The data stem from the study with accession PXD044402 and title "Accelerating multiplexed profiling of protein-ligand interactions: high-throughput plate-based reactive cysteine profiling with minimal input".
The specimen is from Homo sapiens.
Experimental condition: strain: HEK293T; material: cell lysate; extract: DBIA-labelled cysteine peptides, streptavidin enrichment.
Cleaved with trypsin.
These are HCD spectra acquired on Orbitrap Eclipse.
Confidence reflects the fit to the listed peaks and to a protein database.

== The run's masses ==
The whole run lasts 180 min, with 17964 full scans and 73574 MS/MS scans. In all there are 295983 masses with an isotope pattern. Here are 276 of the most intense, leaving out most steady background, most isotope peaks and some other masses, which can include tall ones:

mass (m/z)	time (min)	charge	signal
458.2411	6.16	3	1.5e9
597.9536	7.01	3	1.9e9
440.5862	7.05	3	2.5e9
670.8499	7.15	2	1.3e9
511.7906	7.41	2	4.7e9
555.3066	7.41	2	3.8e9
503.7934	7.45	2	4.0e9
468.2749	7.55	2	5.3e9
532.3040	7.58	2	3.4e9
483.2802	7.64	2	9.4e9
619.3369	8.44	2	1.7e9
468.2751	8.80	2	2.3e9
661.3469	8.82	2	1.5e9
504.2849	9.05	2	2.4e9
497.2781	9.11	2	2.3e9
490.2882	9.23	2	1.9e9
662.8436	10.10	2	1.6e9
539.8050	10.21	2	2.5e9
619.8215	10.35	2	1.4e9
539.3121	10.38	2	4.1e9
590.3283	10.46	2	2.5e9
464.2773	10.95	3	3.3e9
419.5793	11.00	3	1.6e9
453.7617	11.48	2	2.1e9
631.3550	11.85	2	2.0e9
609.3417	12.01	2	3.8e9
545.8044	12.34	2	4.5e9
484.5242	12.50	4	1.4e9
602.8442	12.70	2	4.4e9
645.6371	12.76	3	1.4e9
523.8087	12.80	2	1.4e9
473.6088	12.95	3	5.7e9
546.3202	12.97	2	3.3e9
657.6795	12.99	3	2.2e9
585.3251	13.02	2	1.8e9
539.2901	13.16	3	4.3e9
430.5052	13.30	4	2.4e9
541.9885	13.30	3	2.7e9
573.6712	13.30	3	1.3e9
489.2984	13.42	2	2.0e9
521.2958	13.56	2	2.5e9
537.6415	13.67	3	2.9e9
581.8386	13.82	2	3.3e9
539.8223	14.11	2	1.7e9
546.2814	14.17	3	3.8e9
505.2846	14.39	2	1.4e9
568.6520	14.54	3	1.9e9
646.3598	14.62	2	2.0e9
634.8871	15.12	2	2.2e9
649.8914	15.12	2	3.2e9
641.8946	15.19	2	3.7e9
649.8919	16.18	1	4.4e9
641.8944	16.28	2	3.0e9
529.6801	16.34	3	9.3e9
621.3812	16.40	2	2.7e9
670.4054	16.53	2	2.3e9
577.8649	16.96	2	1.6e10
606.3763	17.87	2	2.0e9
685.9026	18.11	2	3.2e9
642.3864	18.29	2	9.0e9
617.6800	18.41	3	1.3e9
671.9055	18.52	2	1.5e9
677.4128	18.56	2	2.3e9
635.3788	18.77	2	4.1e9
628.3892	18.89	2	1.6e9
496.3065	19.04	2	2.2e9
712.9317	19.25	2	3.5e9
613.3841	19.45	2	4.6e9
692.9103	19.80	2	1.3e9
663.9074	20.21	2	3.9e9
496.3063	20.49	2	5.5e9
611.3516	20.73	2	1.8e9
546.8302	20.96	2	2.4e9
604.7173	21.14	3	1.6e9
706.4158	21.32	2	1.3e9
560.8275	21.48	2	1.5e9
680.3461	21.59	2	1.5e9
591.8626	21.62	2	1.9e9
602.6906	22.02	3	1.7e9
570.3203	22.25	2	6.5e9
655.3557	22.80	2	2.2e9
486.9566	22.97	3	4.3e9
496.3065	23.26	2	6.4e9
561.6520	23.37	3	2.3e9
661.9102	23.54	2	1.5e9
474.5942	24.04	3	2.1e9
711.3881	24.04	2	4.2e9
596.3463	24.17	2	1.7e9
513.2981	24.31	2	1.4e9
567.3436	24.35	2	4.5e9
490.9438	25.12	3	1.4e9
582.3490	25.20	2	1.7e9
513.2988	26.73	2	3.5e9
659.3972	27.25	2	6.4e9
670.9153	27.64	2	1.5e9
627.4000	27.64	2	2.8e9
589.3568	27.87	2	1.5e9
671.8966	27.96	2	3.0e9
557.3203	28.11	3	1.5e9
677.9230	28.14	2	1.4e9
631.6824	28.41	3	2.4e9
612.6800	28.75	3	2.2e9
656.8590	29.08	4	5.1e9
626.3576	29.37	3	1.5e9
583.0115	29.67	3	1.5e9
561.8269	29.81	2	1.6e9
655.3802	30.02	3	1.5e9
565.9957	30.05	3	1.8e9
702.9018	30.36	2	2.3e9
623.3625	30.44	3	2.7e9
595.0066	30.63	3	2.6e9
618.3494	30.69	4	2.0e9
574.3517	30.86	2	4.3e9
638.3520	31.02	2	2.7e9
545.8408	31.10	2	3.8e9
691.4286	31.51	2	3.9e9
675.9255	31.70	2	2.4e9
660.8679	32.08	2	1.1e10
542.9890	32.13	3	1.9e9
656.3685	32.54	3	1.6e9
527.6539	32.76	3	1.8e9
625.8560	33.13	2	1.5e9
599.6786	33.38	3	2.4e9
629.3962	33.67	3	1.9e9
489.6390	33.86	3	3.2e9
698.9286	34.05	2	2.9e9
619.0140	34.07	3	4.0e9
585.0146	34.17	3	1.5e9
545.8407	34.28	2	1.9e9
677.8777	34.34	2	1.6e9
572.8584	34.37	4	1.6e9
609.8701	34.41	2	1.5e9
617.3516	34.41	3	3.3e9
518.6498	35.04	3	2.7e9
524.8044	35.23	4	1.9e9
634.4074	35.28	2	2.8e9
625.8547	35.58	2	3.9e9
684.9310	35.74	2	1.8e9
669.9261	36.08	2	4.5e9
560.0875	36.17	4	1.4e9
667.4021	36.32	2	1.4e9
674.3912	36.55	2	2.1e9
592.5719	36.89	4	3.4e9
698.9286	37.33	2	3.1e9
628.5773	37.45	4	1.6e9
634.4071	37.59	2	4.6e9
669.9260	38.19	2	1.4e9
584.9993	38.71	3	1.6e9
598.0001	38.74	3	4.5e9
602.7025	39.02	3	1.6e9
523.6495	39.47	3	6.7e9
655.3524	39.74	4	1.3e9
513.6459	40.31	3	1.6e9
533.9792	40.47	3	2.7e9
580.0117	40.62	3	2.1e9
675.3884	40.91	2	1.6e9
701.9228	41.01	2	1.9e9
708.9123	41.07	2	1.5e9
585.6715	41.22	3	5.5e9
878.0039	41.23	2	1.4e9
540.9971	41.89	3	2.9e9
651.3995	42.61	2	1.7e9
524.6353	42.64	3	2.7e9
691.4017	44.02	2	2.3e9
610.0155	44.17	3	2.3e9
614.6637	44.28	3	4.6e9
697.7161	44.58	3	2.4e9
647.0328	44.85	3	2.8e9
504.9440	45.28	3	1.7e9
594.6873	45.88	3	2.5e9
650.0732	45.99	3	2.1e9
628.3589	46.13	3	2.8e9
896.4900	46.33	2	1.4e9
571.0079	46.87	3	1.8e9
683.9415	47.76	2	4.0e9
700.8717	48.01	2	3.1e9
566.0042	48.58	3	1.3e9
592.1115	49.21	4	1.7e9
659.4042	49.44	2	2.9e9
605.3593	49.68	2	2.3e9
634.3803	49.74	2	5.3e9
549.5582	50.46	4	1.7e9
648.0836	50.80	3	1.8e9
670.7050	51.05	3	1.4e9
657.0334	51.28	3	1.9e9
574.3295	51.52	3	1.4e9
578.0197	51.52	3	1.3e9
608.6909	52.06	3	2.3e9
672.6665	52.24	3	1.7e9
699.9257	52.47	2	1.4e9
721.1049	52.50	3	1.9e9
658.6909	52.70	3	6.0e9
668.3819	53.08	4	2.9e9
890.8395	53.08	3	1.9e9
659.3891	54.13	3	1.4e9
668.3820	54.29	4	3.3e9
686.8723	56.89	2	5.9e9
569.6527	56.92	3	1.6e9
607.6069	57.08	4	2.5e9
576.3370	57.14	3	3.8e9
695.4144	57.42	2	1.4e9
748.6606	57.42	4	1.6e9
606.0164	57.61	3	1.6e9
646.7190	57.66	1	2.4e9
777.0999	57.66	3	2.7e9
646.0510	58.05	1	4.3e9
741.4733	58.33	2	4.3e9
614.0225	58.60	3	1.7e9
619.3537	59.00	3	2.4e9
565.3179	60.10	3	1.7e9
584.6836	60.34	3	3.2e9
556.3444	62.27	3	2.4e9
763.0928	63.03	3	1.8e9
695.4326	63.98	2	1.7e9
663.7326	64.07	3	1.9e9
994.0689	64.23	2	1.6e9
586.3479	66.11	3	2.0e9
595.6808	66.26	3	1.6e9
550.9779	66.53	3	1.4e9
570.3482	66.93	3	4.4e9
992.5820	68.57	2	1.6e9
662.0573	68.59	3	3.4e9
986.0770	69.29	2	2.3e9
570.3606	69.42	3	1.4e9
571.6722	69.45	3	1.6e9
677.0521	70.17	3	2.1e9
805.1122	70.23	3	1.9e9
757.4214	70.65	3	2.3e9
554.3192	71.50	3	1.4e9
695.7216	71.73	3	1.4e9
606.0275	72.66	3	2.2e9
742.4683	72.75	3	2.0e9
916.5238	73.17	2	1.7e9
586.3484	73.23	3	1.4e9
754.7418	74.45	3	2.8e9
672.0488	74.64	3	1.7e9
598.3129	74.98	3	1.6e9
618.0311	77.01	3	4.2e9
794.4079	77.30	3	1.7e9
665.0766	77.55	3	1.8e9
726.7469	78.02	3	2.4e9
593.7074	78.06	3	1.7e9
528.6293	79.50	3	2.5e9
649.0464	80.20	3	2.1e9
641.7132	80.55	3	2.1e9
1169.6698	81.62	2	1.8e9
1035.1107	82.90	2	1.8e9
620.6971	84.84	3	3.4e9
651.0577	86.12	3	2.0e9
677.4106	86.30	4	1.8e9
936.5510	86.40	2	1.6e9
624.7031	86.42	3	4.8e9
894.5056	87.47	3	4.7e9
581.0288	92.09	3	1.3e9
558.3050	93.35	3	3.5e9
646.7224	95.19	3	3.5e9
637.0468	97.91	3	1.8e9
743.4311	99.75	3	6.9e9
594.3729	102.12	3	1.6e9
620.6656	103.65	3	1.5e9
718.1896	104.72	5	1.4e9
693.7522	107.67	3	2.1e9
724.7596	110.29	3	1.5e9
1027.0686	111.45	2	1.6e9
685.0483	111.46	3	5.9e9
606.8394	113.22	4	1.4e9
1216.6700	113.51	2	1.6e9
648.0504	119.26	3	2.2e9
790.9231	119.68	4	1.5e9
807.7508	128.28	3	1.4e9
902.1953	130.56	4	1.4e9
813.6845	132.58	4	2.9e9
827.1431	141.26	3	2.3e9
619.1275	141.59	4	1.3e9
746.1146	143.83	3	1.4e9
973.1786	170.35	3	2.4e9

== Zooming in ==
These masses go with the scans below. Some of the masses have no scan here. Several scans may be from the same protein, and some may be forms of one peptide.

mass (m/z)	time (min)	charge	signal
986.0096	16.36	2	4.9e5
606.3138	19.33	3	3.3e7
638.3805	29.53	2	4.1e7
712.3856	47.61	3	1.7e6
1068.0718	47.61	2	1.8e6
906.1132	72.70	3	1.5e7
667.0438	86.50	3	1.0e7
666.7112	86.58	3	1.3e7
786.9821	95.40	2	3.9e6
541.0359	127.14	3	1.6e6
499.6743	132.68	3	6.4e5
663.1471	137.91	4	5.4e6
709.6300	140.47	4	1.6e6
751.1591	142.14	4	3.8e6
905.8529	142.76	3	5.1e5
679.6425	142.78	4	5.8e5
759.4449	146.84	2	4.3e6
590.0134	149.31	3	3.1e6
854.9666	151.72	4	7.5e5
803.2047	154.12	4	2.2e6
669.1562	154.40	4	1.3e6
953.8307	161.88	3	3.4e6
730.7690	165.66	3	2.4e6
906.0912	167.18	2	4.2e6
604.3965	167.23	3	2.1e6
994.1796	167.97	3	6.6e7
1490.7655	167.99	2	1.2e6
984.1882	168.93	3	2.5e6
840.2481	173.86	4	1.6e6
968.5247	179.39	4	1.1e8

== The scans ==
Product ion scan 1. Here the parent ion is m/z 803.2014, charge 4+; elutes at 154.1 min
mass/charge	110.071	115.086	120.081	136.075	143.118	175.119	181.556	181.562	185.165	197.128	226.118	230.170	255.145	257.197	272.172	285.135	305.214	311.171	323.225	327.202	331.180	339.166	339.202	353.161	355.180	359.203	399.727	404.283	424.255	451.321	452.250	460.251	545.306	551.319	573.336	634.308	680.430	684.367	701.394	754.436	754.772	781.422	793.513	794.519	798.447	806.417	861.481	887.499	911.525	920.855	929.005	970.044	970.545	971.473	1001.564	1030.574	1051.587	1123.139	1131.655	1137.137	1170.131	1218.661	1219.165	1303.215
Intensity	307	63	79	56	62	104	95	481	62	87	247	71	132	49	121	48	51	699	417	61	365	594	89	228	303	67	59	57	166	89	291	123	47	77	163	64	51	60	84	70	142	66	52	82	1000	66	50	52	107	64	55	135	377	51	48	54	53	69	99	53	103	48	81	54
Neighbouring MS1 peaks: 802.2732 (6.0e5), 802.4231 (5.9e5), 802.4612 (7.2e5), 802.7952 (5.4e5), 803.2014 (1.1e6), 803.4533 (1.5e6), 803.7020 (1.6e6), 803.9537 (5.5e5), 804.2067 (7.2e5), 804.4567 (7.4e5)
Assignment: unassigned

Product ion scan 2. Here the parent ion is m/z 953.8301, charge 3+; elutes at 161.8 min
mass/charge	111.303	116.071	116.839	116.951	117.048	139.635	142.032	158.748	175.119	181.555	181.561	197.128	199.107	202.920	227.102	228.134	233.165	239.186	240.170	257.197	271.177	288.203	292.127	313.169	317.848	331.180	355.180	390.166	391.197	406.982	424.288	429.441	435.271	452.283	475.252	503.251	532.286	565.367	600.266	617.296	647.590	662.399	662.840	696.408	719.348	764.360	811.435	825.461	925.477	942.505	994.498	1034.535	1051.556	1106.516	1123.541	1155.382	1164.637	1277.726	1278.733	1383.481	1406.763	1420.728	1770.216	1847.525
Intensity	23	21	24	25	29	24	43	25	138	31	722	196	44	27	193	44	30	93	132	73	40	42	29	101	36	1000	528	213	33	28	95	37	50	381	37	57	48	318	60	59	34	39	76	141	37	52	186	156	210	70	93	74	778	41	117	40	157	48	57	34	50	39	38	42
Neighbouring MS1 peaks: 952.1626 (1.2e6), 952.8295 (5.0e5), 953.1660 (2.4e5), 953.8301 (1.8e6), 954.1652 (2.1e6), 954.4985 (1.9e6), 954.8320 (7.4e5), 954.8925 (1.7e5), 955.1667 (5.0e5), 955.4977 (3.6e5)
Assignment: [TMTpro]-RDLIMDNC[Carbamidomethyl]EELIPEYLNFIR as its M+2 isotope, very likely
Source protein: Putative heat shock protein HSP 90-alpha A4 (HSP90AA4P, Q58FG1)
Annotated peaks: 1051.556 (y8), 390.166 (int(PEY)), 1164.637 (y9), 825.461 (y6), 175.119 (y1), 1034.535 (y8-17), 617.296 (int(PEYLN)), 1278.733 (y10 iso1), 503.251 (int(IPEY)), 764.360 (int(PEYLNF)), 1406.763 (y11), 435.271 (y3), 532.286 (y4-17), 1277.726 (y10), 288.203 (y2), 271.177 (y2-17), 662.399 (y5), 391.197 (int(YLN))

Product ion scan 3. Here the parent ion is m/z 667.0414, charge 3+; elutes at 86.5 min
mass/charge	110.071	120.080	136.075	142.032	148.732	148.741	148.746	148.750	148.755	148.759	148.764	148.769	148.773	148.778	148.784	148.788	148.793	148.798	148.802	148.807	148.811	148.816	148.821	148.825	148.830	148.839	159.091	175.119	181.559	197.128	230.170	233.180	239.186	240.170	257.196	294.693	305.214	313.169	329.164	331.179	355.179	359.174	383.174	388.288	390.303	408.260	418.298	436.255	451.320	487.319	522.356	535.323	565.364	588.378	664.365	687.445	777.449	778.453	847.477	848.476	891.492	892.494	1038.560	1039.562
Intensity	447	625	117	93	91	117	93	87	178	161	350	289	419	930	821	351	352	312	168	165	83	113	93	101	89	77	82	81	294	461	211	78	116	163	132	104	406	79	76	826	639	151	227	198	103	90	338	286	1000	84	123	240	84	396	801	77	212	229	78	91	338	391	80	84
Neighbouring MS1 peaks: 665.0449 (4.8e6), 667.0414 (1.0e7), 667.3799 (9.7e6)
Assignment: [TMTpro]-MVEINFLC[Carbamidomethyl]VHK[TMTpro] as its M+1 isotope, very likely
Source protein: Glycylpeptide N-tetradecanoyltransferase 1 (NMT1, P30419) (or a close relative)
Annotated peaks: 451.320 (y1), 664.365 (b3), 120.080 (immonium F), 110.071 (immonium H), 305.214 (whole tag), 588.378 (y2), 892.494 (b5 iso1), 891.492 (b5), 436.255 (b1), 535.323 (b2), 778.453 (b4 iso1), 777.449 (b4), 294.693 (y2(2+)), 848.476 (y4 iso1), 408.260 (a1), 1039.562 (b6 iso1), 1038.560 (b6), 847.477 (y4), 687.445 (y3)

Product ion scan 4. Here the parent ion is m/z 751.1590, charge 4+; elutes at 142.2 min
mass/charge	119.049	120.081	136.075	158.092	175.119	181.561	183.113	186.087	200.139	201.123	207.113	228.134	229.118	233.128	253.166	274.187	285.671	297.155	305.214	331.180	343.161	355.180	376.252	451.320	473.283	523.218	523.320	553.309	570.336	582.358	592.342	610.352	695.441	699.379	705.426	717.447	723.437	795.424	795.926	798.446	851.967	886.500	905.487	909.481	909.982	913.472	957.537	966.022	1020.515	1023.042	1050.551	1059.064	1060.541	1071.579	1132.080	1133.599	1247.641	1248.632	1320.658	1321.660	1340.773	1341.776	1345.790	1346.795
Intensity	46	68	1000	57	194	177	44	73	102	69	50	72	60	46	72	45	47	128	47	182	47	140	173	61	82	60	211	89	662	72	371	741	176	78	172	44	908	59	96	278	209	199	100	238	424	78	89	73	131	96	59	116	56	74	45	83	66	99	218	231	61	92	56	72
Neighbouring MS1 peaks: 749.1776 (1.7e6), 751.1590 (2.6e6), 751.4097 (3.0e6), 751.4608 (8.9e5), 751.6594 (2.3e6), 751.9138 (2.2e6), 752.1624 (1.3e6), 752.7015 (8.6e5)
Assignment: [TMTpro]-AFSLYANIDILRPYFDVEPAQVR, near certain
Source protein: Protein YIPF3 (YIPF3, Q9GZM5)
Annotated peaks: 136.075 (immonium Y), 723.437 (b4), 610.352 (b3), 570.336 (y5), 909.982 (y15(2+) iso1), 592.342 (b3-18), 798.446 (y7), 909.481 (y15(2+)), 1321.660 (y11 iso1), 1320.658 (y11), 523.320 (b2), 851.967 (y14(2+)), 886.500 (b5), 175.119 (y1), 695.441 (a4), 376.252 (b1), 705.426 (b4-18), 297.155 (int(PAQ)), 200.139 (int(NI-28)), 1023.042 (y17(2+)), 795.926 (y13(2+) iso1), 553.309 (y5-17), 957.537 (b6), 473.283 (y4), 699.379 (y6), 913.472 (y8), 1071.579 (b7), 966.022 (y16(2+)), 186.087 (int(AN)), 582.358 (a3), 228.134 (int(NI)), 201.123 (int(SL)), 120.081 (immonium F), 229.118 (int(ID)), 523.218 (int(PYFD)), 795.424 (y13(2+)), 158.092 (y1-17), 1060.541 (y9), 305.214 (whole tag), 285.671 (y5(2+)), 343.161 (int(NID)), 274.187 (y2), 183.113 (int(SL-18))

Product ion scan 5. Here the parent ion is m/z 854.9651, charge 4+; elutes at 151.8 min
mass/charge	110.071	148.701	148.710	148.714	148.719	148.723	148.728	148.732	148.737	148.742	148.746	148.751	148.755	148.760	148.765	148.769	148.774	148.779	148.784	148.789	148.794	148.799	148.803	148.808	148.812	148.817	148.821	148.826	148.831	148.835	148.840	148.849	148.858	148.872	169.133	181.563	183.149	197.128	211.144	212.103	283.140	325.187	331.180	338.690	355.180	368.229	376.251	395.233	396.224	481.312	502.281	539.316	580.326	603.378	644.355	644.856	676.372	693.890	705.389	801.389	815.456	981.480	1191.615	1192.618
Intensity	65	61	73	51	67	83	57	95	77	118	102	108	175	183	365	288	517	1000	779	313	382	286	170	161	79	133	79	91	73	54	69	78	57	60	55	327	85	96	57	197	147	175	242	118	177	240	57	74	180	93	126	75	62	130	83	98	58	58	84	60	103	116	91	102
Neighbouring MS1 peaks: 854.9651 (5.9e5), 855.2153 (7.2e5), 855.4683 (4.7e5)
Assignment: [TMTpro]-YAHLVDVGQVGVNVPIPVPLPM[Oxidation]FSFTGSR, very likely
Source protein: Methylmalonate-semialdehyde/malonate-semialdehyde dehydrogenase [acylating], mitochondrial (ALDH6A1, Q02252)
Annotated peaks: 502.281 (b6(2+)), 338.690 (b3(2+)), 981.480 (y9-64), 1192.618 (y11-64 iso1), 644.856 (b9(2+) iso1), 1191.615 (y11-64), 644.355 (b9(2+)), 539.316 (b2), 395.233 (b4(2+)), 110.071 (immonium H), 580.326 (b8(2+)), 801.389 (y7), 676.372 (b3), 693.890 (b10(2+))

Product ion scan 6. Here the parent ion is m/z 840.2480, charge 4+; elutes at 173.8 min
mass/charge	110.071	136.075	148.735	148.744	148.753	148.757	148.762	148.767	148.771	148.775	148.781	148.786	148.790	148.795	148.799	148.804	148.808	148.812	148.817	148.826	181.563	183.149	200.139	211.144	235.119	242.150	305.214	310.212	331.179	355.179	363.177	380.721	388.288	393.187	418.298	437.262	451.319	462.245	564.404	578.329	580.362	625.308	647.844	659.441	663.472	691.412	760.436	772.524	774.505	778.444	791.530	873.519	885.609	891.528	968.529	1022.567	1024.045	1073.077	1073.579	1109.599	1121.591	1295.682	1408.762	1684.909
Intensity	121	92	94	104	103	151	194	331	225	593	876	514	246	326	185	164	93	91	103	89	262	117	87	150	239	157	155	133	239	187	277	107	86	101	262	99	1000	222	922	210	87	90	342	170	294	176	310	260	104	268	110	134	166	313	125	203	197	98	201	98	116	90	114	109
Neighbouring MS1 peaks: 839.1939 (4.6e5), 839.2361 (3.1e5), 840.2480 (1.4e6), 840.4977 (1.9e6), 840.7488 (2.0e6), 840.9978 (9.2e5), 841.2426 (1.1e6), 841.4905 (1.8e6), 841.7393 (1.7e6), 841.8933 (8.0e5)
Assignment: [TMTpro]-LC[Carbamidomethyl]LSLMSQGLLYPHQVPLVLQVLK[TMTpro], near certain
Source protein: Proteasome activator complex subunit 4 (PSME4, Q14997)
Annotated peaks: 451.319 (y1), 564.404 (y2), 891.528 (b5), 760.436 (b4-18), 663.472 (y3), 363.177 (int(PHQ)), 778.444 (b4), 418.298 (b1), 462.245 (int(PHQV)), 578.329 (b2), 1022.567 (b6), 1073.579 (b16(2+) iso1), 691.412 (b3), 305.214 (whole tag), 873.519 (b5-18), 310.212 (int(VPL)), 110.071 (immonium H), 791.530 (y4), 774.505 (y4-17), 1073.077 (b16(2+)), 1109.599 (b7), 136.075 (immonium Y)

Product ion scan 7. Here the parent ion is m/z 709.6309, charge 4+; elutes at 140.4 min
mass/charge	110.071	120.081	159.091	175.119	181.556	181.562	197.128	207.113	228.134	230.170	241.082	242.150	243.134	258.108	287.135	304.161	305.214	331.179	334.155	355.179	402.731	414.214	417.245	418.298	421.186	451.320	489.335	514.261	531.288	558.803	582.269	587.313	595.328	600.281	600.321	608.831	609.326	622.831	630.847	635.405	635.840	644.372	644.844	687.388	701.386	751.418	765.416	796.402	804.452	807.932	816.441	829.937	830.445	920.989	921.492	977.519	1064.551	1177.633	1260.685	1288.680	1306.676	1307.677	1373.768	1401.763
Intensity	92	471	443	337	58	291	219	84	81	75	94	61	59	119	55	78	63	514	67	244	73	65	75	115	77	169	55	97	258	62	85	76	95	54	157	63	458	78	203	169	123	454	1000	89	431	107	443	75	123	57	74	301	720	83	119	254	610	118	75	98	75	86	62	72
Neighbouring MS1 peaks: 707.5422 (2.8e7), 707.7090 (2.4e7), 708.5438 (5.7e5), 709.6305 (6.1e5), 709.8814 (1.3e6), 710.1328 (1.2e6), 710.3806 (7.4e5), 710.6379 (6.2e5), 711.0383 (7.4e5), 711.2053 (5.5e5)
Assignment: [TMTpro]-LDRDPASGTALQEISFWLNLER, near certain
Source protein: Cytoplasmic dynein 1 heavy chain 1 (DYNC1H1, Q14204)
Annotated peaks: 644.844 (b10(2+)), 830.445 (y6), 1064.551 (y8), 120.081 (immonium F), 609.326 (b9(2+)), 644.372 (y5), 765.416 (b12(2+)), 159.091 (immonium W), 701.386 (b11(2+)), 175.119 (y1), 829.937 (b13(2+)), 531.288 (y4), 977.519 (y7), 600.321 (b9-18(2+)), 804.452 (b4), 635.840 (b10-18(2+)), 258.108 (int(QE)), 921.492 (b15-18(2+) iso1), 1177.633 (y9), 418.298 (b1), 1288.680 (b10), 514.261 (y4-17), 1307.677 (y10 iso1), 920.989 (b15-18(2+)), 228.134 (int(LN)), 304.161 (y2), 421.186 (int(SFW)), 417.245 (y3), 1260.685 (a10), 1306.676 (y10), 402.731 (b4(2+)), 1401.763 (b11), 334.155 (int(FW)), 414.214 (int(WLN)), 305.214 (whole tag), 558.803 (b8(2+)), 1373.768 (a11), 242.150 (int(LQ)), 243.134 (int(EI)), 287.135 (y2-17)

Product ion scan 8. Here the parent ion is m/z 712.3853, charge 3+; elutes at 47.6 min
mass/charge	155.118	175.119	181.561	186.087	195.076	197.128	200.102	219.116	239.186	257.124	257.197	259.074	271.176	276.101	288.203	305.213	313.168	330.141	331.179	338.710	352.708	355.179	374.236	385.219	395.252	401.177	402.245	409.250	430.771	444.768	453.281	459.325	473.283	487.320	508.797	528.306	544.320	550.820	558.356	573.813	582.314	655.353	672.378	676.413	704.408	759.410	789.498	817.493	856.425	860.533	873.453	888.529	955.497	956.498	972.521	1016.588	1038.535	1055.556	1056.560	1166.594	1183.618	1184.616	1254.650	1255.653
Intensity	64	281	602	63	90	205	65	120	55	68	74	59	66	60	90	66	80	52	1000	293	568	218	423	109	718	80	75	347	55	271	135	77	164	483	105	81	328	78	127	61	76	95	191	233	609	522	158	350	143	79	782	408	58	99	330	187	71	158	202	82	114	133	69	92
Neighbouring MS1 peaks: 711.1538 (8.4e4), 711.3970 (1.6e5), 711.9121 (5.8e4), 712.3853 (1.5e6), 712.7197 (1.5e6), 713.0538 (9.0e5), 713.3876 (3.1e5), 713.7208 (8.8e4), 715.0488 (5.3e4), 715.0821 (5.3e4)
Assignment: [TMTpro]-VRC[Carbamidomethyl]IAQMVNSQAANIR, very likely
Source protein: Brefeldin A-inhibited guanine nucleotide-exchange protein 1 (ARFGEF1, Q9Y6D6)
Annotated peaks: 873.453 (y8), 759.410 (y7), 972.521 (y9), 544.320 (y5), 175.119 (y1), 672.378 (y6), 473.283 (y4), 856.425 (y8-17), 385.219 (y3-17), 655.353 (y6-17), 288.203 (y2), 401.177 (int(NSQA)), 402.245 (y3), 257.124 (int(AAN)), 305.213 (whole tag), 271.176 (y2-17), 573.813 (b7-17(2+)), 955.497 (y9-17), 330.141 (int(NSQ))

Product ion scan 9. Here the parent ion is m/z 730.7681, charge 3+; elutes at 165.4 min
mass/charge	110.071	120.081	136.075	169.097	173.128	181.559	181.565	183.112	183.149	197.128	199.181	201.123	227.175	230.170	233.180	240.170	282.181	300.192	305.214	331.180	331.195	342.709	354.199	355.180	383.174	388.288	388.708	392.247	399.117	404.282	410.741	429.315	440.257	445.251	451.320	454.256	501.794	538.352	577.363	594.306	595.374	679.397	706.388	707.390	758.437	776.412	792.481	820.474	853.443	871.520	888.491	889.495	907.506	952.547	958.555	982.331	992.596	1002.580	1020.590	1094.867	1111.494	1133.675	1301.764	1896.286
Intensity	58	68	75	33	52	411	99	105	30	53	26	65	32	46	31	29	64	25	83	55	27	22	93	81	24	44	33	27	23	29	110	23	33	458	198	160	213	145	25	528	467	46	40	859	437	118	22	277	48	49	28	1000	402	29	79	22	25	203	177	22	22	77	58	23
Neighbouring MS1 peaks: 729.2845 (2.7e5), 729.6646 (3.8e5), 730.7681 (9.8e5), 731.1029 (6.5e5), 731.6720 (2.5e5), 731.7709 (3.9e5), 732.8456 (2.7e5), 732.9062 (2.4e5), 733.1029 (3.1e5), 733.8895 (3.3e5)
Assignment: [TMTpro]-SSDIISLLVSIYGSK[TMTpro], near certain
Source protein: Anaphase-promoting complex subunit 2 (ANAPC2, Q9UJX6)
Annotated peaks: 889.495 (b6-18), 707.390 (b4), 594.306 (b3), 595.374 (y3), 758.437 (y4), 907.506 (b6), 820.474 (b5), 1002.580 (b7-18), 451.320 (y1), 1020.590 (b7), 538.352 (y2), 183.112 (int(IS-18)), 305.214 (whole tag), 958.555 (y6), 1133.675 (b8), 136.075 (immonium Y), 201.123 (int(IS)), 282.181 (int(LVS-18)), 1301.764 (b10-18), 173.128 (int(IS-28)), 871.520 (y5), 679.397 (a4), 227.175 (int(II)), 392.247 (b1), 199.181 (int(II-28)), 992.596 (a7), 577.363 (y3-18), 300.192 (int(LVS)), 792.481 (a5)

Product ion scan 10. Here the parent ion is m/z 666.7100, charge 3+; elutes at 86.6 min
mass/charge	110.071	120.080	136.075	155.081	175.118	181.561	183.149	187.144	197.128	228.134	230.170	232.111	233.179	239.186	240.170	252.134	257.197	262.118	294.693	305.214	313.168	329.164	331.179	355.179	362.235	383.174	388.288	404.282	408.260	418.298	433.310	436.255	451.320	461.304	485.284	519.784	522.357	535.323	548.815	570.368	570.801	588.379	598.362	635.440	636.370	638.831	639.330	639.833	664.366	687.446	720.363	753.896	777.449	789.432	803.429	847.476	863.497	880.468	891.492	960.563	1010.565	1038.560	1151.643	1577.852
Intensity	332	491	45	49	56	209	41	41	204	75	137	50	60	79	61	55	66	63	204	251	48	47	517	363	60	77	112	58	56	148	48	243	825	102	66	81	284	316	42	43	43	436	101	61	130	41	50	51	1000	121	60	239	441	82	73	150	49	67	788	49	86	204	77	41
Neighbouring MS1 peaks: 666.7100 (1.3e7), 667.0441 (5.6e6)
Assignment: [TMTpro]-MVEINFLC[Carbamidomethyl]VHK[TMTpro], near certain
Source protein: Glycylpeptide N-tetradecanoyltransferase 1 (NMT1, P30419) (or a close relative)
Annotated peaks: 664.366 (b3), 451.320 (y1), 891.492 (b5), 120.080 (immonium F), 777.449 (b4), 588.379 (y2), 110.071 (immonium H), 535.323 (b2), 305.214 (whole tag), 436.255 (b1), 294.693 (y2(2+)), 1038.560 (b6), 847.476 (y4), 636.370 (a3), 687.446 (y3), 1010.565 (a6), 1151.643 (b7), 228.134 (int(IN)), 262.118 (int(NF)), 408.260 (a1), 960.563 (y5), 863.497 (a5), 433.310 (y1-18), 570.368 (y2-18)

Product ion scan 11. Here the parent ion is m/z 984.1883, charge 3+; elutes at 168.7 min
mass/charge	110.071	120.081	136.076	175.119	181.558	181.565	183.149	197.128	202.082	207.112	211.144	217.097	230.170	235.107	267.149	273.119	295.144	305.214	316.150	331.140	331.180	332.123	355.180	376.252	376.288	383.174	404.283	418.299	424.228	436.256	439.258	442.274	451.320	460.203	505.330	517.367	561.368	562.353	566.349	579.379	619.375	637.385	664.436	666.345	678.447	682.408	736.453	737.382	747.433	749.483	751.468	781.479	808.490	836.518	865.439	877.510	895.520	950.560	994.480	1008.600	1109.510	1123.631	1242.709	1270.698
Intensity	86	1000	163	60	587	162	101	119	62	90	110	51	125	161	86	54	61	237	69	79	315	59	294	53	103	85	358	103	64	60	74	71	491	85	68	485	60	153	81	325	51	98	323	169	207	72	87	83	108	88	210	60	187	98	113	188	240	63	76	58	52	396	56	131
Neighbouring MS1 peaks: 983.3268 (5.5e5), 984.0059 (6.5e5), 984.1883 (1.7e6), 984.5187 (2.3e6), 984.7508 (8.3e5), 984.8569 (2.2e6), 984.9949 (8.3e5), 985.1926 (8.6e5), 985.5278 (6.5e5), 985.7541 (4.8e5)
Assignment: [TMTpro]-VIFSGSLDFFSDSFFNSAVQK[TMTpro], near certain
Source protein: Dolichyl-diphosphooligosaccharide--protein glycosyltransferase 48 kDa subunit (DDOST, P39656)
Annotated peaks: 120.081 (immonium F), 451.320 (y1), 517.367 (b2), 1123.631 (b8), 404.283 (b1), 579.379 (y2), 664.436 (b3), 895.520 (b6), 305.214 (whole tag), 751.468 (b4), 678.447 (y3), 877.510 (b6-18), 808.490 (b5), 235.107 (int(FS)), 562.353 (y2-17), 1270.698 (b9), 376.288 (a1), 836.518 (y5), 207.112 (int(FS-28)), 749.483 (y4), 267.149 (int(FF-28)), 316.150 (int(SLD)), 950.560 (y6), 202.082 (int(NS)), 295.144 (int(FF)), 561.368 (y2-18), 1008.600 (b7), 1242.709 (a9), 273.119 (int(NSA)), 217.097 (int(FS-18))

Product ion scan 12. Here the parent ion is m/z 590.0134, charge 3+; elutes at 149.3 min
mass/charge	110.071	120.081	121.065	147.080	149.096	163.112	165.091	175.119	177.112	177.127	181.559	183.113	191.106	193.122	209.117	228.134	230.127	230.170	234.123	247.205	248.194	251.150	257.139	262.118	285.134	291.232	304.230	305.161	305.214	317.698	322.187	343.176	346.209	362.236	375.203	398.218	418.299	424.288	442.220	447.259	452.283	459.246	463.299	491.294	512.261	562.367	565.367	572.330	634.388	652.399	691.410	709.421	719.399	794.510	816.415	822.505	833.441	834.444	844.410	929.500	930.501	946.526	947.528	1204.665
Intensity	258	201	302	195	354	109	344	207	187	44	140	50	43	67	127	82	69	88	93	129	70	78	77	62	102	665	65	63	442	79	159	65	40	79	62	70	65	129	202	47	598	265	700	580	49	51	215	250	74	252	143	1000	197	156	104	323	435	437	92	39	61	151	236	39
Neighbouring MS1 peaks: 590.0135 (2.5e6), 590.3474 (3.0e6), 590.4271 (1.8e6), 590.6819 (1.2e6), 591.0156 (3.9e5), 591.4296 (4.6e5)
Assignment: [TMTpro]-FLSGIINFIHFR, near certain
Source protein: Kinetochore protein Nuf2 (NUF2, Q9BZD4)
Annotated peaks: 709.421 (b4), 452.283 (b1), 305.214 (whole tag), 834.444 (y6 iso1), 833.441 (y6), 822.505 (b5), 459.246 (y3), 110.071 (immonium H), 652.399 (b3), 572.330 (y4), 565.367 (b2), 175.119 (y1), 442.220 (y3-17), 120.081 (immonium F), 719.399 (y5), 322.187 (y2), 794.510 (a5), 946.526 (y7), 691.410 (b4-18), 424.288 (a1), 816.415 (y6-17), 285.134 (int(HF)), 234.123 (int(NF-28)), 228.134 (int(IN)), 251.150 (int(IH)), 257.139 (int(HF-28)), 634.388 (b3-18), 398.218 (int(FIH)), 230.127 (y3(2+)), 305.161 (y2-17), 262.118 (int(NF)), 375.203 (int(INF)), 512.261 (int(NFIH)), 929.500 (y7-17)

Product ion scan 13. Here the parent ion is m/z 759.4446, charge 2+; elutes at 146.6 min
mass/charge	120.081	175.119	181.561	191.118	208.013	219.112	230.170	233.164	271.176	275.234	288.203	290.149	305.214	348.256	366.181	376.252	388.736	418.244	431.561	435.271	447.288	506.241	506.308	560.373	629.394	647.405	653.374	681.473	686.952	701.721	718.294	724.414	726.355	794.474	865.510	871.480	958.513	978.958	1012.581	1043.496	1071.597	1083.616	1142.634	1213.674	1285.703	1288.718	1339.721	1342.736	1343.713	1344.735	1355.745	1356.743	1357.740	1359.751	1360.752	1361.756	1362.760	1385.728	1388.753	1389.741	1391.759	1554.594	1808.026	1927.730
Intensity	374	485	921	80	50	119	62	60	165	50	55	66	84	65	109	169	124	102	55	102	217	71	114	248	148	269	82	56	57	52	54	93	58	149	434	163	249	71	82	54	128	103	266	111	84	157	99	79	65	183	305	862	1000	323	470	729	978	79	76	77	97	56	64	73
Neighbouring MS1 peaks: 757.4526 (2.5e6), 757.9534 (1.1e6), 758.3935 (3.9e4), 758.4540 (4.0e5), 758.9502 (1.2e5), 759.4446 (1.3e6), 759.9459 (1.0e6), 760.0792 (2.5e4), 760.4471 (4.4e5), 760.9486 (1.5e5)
Assignment: [TMTpro]-AALSFAFAFLR, near certain
Source protein: E3 ubiquitin-protein ligase HERC2 (HERC2, O95714)
Annotated peaks: 175.119 (y1), 865.510 (b6), 120.081 (immonium F), 647.405 (b4), 1142.634 (y10), 958.513 (y8), 560.373 (b3), 447.288 (b2), 376.252 (b1), 271.176 (y2-17), 871.480 (y7), 794.474 (b5), 629.394 (b4-18), 1071.597 (y9), 506.308 (y4), 366.181 (int(FAF)), 1083.616 (b8), 418.244 (y3-17), 435.271 (y3), 724.414 (y6), 305.214 (whole tag), 1012.581 (b7), 653.374 (y5), 290.149 (int(AFA)), 348.256 (a1), 288.203 (y2)

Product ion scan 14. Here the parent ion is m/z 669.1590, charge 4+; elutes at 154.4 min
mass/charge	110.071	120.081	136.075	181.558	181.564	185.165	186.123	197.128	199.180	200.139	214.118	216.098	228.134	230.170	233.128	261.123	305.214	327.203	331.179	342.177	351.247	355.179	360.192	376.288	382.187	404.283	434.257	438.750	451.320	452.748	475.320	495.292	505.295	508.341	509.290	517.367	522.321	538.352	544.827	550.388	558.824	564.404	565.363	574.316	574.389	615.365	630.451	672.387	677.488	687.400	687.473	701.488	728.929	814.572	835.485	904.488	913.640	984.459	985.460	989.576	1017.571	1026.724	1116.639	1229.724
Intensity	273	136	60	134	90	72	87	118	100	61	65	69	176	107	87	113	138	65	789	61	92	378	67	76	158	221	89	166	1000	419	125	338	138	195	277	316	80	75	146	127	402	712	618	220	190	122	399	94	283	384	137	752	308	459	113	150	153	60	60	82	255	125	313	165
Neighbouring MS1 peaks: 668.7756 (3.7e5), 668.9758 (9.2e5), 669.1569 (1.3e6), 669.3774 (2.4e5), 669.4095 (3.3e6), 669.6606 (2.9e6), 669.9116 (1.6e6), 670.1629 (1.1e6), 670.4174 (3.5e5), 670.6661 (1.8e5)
Assignment: [TMTpro]-VILALVLPFHPYVENVGGK[TMTpro], near certain
Source protein: Protein-L-histidine N-pros-methyltransferase (METTL9, Q9H1A3)
Annotated peaks: 451.320 (y1), 701.488 (b4), 565.363 (y3), 814.572 (b5), 630.451 (b3), 517.367 (b2), 110.071 (immonium H), 404.283 (b1), 508.341 (y2), 382.187 (int(PFH)), 913.640 (b6), 305.214 (whole tag), 120.081 (immonium F), 1026.724 (b7), 376.288 (a1), 360.192 (int(PYV)), 214.118 (int(VGG)), 136.075 (immonium Y)

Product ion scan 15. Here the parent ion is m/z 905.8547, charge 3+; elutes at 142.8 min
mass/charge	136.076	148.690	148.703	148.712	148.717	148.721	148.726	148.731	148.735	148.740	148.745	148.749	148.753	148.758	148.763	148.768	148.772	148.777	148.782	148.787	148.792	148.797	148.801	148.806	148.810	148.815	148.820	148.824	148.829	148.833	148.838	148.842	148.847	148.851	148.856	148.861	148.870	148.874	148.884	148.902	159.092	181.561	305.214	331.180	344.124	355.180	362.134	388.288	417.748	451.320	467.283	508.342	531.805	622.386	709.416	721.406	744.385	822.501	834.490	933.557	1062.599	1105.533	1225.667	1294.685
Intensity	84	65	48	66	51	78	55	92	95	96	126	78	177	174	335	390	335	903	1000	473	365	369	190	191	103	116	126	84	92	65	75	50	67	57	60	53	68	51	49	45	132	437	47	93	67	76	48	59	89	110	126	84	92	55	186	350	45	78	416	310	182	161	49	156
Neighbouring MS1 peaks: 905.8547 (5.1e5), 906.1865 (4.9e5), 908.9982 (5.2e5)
Assignment: [TMTpro]-TVTDLVEYSIVIQQLSNGK[TMTpro], near certain
Source protein: Dolichyl-diphosphooligosaccharide--protein glycosyltransferase 48 kDa subunit (DDOST, P39656)
Annotated peaks: 834.490 (b5), 721.406 (b4), 933.557 (b6), 709.416 (y4), 1062.599 (b7), 1294.685 (b9-18), 451.320 (y1), 508.342 (y2), 136.076 (immonium Y), 822.501 (y5), 622.386 (y3), 1225.667 (b8), 305.214 (whole tag)

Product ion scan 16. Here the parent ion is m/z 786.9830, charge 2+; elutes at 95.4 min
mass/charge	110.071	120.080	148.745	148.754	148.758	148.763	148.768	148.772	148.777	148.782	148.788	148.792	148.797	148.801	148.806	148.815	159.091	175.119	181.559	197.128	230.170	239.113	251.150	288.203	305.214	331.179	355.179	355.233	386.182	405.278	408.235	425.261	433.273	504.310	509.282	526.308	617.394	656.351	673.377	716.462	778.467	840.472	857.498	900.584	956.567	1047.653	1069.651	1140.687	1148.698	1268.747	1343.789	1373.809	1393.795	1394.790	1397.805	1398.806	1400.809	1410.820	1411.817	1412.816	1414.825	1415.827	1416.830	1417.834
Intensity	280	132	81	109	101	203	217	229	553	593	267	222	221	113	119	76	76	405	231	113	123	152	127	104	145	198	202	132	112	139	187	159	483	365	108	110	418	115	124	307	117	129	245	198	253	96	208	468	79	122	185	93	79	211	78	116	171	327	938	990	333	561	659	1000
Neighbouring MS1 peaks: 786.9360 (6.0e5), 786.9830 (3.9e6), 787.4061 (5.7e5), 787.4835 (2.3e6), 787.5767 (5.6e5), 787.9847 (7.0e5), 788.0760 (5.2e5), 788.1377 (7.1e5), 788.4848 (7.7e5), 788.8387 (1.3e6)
Assignment: [TMTpro]-QALVAIFTHLR, near certain
Source protein: Cytoplasmic dynein 1 heavy chain 1 (DYNC1H1, Q14204)
Annotated peaks: 433.273 (b1), 1140.687 (y10), 617.394 (b3), 175.119 (y1), 504.310 (b2), 716.462 (b4), 110.071 (immonium H), 956.567 (y8), 857.498 (y7), 1069.651 (y9), 900.584 (b6), 408.235 (y3-17), 425.261 (y3), 305.214 (whole tag), 405.278 (a1), 120.080 (immonium F), 355.233 (int(ALVA)), 840.472 (y7-17), 673.377 (y5), 778.467 (prec-17(2+)), 656.351 (y5-17), 386.182 (int(FTH)), 526.308 (y4), 509.282 (y4-17), 288.203 (y2), 1047.653 (b7), 1148.698 (b8)

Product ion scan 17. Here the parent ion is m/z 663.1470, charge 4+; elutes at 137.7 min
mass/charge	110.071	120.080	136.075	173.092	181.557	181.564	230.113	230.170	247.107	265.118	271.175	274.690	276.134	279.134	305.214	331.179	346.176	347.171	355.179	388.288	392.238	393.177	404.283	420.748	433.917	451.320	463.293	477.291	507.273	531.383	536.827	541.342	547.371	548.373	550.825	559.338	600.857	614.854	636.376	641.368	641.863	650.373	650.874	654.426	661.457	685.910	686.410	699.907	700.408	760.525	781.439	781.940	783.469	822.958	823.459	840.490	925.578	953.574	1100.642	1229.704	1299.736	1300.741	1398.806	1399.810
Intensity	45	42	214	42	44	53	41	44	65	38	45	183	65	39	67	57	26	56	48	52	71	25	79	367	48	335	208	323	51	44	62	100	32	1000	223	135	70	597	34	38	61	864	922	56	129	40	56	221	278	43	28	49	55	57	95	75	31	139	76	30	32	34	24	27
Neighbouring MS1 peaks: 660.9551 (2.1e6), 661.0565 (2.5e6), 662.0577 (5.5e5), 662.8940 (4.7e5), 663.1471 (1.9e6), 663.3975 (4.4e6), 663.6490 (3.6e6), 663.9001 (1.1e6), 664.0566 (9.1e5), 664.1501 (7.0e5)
Assignment: [TMTpro]-VHLEGIFQAVYTAGVVLPK[TMTpro], near certain
Source protein: Glycylpeptide N-tetradecanoyltransferase 1 (NMT1, P30419)
Annotated peaks: 548.373 (y2), 650.874 (b9(2+) iso1), 650.373 (b9(2+)), 614.854 (b8(2+)), 420.748 (b5(2+)), 451.320 (y1), 477.291 (b6(2+)), 700.408 (b10(2+) iso1), 550.825 (b7(2+)), 699.907 (b10(2+)), 136.075 (immonium Y), 274.690 (y2(2+)), 953.574 (b6), 661.457 (y3), 541.342 (b2), 823.459 (b12-18(2+) iso1), 404.283 (b1), 1100.642 (b7), 840.490 (b5), 392.238 (b4(2+)), 305.214 (whole tag), 276.134 (int(FQ)), 247.107 (int(YT-18)), 641.863 (b9-17(2+)), 822.958 (b12-18(2+)), 654.426 (b3), 347.171 (int(FQA)), 783.469 (b4), 781.940 (b11(2+) iso1), 271.175 (b2(2+)), 110.071 (immonium H), 760.525 (y4), 120.080 (immonium F), 173.092 (int(TA)), 230.113 (int(TAG)), 641.368 (b9-18(2+)), 265.118 (int(YT)), 1300.741 (b9 iso1), 1299.736 (b9), 925.578 (a6), 781.439 (b11(2+)), 1399.810 (b10 iso1), 393.177 (int(YTAG)), 1398.806 (b10)

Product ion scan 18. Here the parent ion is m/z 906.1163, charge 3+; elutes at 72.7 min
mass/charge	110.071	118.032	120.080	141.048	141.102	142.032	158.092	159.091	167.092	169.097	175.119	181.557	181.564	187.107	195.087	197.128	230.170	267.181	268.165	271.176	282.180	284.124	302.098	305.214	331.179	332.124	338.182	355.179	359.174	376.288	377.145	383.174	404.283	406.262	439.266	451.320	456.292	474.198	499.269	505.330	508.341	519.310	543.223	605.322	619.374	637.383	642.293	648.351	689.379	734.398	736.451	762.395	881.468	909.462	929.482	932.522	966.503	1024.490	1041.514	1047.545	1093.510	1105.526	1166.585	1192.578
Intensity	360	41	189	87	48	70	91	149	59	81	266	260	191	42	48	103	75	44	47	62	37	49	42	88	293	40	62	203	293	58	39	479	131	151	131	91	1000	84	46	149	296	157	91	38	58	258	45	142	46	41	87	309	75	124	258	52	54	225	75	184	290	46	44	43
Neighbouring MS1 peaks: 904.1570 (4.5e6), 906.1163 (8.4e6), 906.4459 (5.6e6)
Assignment: no confident match

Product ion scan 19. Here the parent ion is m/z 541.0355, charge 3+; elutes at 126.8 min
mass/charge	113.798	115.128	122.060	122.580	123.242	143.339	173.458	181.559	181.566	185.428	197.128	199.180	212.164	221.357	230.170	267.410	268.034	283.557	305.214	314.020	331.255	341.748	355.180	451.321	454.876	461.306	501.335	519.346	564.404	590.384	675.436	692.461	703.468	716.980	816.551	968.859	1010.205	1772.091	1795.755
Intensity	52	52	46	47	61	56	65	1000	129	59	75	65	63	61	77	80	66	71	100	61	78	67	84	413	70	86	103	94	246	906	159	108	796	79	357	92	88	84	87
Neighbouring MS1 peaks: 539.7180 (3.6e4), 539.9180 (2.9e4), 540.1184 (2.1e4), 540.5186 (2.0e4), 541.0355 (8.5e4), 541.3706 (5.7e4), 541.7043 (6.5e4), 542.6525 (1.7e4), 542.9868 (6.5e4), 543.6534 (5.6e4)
Assignment: [TMTpro]-LTAILLQIK[TMTpro], near certain
Source protein: Protein lin-9 homolog (LIN9, Q5TKA1)
Annotated peaks: 590.384 (b3), 703.468 (b4), 451.321 (y1), 816.551 (b5), 564.404 (y2), 675.436 (y3-17), 692.461 (y3), 501.335 (b2-18), 305.214 (whole tag), 519.346 (b2)

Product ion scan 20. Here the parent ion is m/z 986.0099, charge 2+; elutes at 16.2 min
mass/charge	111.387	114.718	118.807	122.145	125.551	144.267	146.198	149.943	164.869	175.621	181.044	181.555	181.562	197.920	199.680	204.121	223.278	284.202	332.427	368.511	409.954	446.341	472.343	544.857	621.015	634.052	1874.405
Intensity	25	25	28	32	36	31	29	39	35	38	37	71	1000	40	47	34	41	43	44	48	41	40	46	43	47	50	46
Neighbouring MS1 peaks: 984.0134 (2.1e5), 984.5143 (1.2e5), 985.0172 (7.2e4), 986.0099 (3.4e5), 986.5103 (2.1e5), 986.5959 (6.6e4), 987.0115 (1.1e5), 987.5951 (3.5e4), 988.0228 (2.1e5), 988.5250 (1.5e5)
Assignment: unassigned

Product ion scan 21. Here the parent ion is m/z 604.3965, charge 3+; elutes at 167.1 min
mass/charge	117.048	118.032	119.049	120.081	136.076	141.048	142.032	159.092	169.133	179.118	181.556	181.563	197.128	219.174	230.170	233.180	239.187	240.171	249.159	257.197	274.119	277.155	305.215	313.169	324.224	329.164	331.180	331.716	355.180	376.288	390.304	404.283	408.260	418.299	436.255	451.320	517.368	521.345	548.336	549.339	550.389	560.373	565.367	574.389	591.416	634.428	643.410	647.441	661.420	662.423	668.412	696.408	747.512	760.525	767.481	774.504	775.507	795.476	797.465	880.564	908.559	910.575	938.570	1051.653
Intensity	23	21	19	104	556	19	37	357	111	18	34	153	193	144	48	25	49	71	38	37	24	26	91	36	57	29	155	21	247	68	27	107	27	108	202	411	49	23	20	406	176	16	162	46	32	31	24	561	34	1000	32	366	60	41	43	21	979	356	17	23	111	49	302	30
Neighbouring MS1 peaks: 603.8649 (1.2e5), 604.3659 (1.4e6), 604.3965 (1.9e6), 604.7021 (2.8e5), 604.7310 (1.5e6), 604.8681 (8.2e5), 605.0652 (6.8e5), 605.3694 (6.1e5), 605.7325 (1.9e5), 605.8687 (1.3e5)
Assignment: [TMTpro]-MILIYLLPVK[TMTpro], near certain
Source protein: PCI domain-containing protein 2 (PCID2, Q5JVF3)
Annotated peaks: 662.423 (b3), 775.507 (b4), 647.441 (y3), 136.076 (immonium Y), 451.320 (y1), 549.339 (b2), 938.570 (b5), 436.255 (b1), 197.128 (int(PV)), 550.389 (y2), 169.133 (int(PV-28)), 305.215 (whole tag), 747.512 (a4), 324.224 (y3(2+)), 910.575 (a5), 760.525 (y4), 249.159 (int(IY-28)), 634.428 (a3), 1051.653 (b6), 408.260 (a1), 277.155 (int(IY)), 521.345 (a2)

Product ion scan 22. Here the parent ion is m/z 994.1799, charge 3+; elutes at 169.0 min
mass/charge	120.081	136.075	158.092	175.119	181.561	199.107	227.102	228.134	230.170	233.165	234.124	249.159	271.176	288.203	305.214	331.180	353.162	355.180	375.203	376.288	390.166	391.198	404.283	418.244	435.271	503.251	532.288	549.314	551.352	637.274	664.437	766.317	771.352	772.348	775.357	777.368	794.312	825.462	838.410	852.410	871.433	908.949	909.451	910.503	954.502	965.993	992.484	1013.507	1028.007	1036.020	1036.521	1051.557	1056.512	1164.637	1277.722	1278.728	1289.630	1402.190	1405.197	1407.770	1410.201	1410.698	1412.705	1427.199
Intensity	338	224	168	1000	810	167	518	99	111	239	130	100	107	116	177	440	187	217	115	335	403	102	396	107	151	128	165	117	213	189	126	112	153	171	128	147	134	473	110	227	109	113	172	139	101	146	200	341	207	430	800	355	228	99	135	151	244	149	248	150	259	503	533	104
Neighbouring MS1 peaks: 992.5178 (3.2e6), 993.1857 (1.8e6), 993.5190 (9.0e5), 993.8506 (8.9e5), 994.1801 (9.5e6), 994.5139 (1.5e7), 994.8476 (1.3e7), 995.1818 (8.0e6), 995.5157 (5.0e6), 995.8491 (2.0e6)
Assignment: LSARRDLIMDNC[Carbamidomethyl]EELIPEYLNFIR, very likely
Source protein: Putative heat shock protein HSP 90-alpha A4 (HSP90AA4P, Q58FG1)
Annotated peaks: 175.119 (y1), 825.462 (y6), 390.166 (int(PEY)), 1051.557 (y8), 120.081 (immonium F), 136.075 (immonium Y), 158.092 (y1-17), 532.288 (y4-17), 1278.728 (y10 iso1), 435.271 (y3), 1277.722 (y10), 503.251 (int(IPEY)), 549.314 (y4), 288.203 (y2), 375.203 (int(LNF)), 271.176 (y2-17), 418.244 (y3-17), 391.198 (int(YLN)), 954.502 (y7), 1164.637 (y9)

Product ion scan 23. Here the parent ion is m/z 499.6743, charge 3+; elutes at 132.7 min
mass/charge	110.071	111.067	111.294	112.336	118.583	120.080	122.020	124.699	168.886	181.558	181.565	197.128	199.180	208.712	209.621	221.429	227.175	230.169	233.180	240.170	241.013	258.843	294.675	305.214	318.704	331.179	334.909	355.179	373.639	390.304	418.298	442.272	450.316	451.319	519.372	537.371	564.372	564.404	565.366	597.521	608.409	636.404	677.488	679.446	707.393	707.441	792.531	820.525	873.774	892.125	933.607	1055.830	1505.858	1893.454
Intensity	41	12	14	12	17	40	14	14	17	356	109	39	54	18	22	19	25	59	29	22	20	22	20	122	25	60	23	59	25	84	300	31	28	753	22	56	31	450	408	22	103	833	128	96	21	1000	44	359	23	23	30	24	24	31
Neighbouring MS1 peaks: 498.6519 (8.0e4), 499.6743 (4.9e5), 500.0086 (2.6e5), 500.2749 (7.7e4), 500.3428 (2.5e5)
Assignment: [TMTpro]-LFAALLIK[TMTpro], near certain
Source protein: Brefeldin A-inhibited guanine nucleotide-exchange protein 1 (ARFGEF1, Q9Y6D6)
Annotated peaks: 707.441 (b4), 636.404 (b3), 451.319 (y1), 564.404 (y2), 565.366 (b2), 820.525 (b5), 418.298 (b1), 677.488 (y3), 305.214 (whole tag), 608.409 (a3), 679.446 (a4), 390.304 (a1), 537.371 (a2), 199.180 (int(LL-28)), 792.531 (a5), 120.080 (immonium F), 933.607 (b6), 227.175 (int(LL))

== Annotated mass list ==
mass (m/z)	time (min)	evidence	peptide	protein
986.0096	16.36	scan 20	unknown	-
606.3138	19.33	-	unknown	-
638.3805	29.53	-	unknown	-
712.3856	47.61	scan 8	[TMTpro]-VRC[Carbamidomethyl]IAQMVNSQAANIR	ARFGEF1
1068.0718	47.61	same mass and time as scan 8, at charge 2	[TMTpro]-VRC[Carbamidomethyl]IAQMVNSQAANIR	ARFGEF1
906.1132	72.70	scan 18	unknown	-
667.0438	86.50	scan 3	[TMTpro]-MVEINFLC[Carbamidomethyl]VHK[TMTpro] as its M+1 isotope	NMT1 (or a close relative)
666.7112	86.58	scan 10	[TMTpro]-MVEINFLC[Carbamidomethyl]VHK[TMTpro]	NMT1 (or a close relative)
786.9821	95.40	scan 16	[TMTpro]-QALVAIFTHLR	DYNC1H1
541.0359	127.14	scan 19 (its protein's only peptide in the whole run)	[TMTpro]-LTAILLQIK[TMTpro]	LIN9 (rests on one peptide)
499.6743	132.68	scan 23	[TMTpro]-LFAALLIK[TMTpro]	ARFGEF1
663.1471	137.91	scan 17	[TMTpro]-VHLEGIFQAVYTAGVVLPK[TMTpro]	NMT1
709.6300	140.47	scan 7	[TMTpro]-LDRDPASGTALQEISFWLNLER	DYNC1H1
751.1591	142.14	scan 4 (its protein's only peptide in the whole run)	[TMTpro]-AFSLYANIDILRPYFDVEPAQVR	YIPF3 (rests on one peptide)
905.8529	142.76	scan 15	[TMTpro]-TVTDLVEYSIVIQQLSNGK[TMTpro]	DDOST
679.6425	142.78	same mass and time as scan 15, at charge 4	[TMTpro]-TVTDLVEYSIVIQQLSNGK[TMTpro]	DDOST
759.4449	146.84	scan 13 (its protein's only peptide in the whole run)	[TMTpro]-AALSFAFAFLR	HERC2 (rests on one peptide)
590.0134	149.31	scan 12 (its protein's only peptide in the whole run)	[TMTpro]-FLSGIINFIHFR	NUF2 (rests on one peptide)
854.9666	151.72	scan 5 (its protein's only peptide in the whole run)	[TMTpro]-YAHLVDVGQVGVNVPIPVPLPM[Oxidation]FSFTGSR	ALDH6A1 (rests on one peptide)
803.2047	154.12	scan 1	unknown	-
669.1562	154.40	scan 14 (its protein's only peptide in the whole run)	[TMTpro]-VILALVLPFHPYVENVGGK[TMTpro]	METTL9 (rests on one peptide)
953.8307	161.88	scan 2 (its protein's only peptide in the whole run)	[TMTpro]-RDLIMDNC[Carbamidomethyl]EELIPEYLNFIR as its M+2 isotope	HSP90AA4P (rests on one peptide)
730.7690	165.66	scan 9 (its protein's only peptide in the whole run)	[TMTpro]-SSDIISLLVSIYGSK[TMTpro]	ANAPC2 (rests on one peptide)
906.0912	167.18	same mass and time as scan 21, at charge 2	[TMTpro]-MILIYLLPVK[TMTpro]	PCID2
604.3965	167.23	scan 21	[TMTpro]-MILIYLLPVK[TMTpro]	PCID2
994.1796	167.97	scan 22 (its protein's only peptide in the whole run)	LSARRDLIMDNC[Carbamidomethyl]EELIPEYLNFIR	HSP90AA4P (rests on one peptide)
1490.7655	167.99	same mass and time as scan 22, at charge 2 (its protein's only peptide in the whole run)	LSARRDLIMDNC[Carbamidomethyl]EELIPEYLNFIR	HSP90AA4P (rests on one peptide)
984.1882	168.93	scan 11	[TMTpro]-VIFSGSLDFFSDSFFNSAVQK[TMTpro]	DDOST
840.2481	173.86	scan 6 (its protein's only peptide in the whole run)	[TMTpro]-LC[Carbamidomethyl]LSLMSQGLLYPHQVPLVLQVLK[TMTpro]	PSME4 (rests on one peptide)
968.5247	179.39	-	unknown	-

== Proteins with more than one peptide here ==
- Scans 2 and 22: 2 peptides of Putative heat shock protein HSP 90-alpha A4 (HSP90AA4P, Q58FG1). These scans cover residues 167-190 of its 418 residues.
- Scans 3, 10 and 17: 2 peptides of Glycylpeptide N-tetradecanoyltransferase 1 (NMT1, P30419). These scans cover residues 242-252 and 271-289 of its 496 residues. 1 of the peptides could also come from a close relative.
- Scans 7 and 16: 2 peptides of Cytoplasmic dynein 1 heavy chain 1 (DYNC1H1, Q14204). These scans cover residues 262-283 and 355-365 of its 4646 residues.
- Scans 8 and 23: 2 peptides of Brefeldin A-inhibited guanine nucleotide-exchange protein 1 (ARFGEF1, Q9Y6D6). These scans cover residues 1257-1272 and 1613-1620 of its 1849 residues.
- Scans 11 and 15: 2 peptides of Dolichyl-diphosphooligosaccharide--protein glycosyltransferase 48 kDa subunit (DDOST, P39656). These scans cover residues 255-275 and 326-344 of its 456 residues.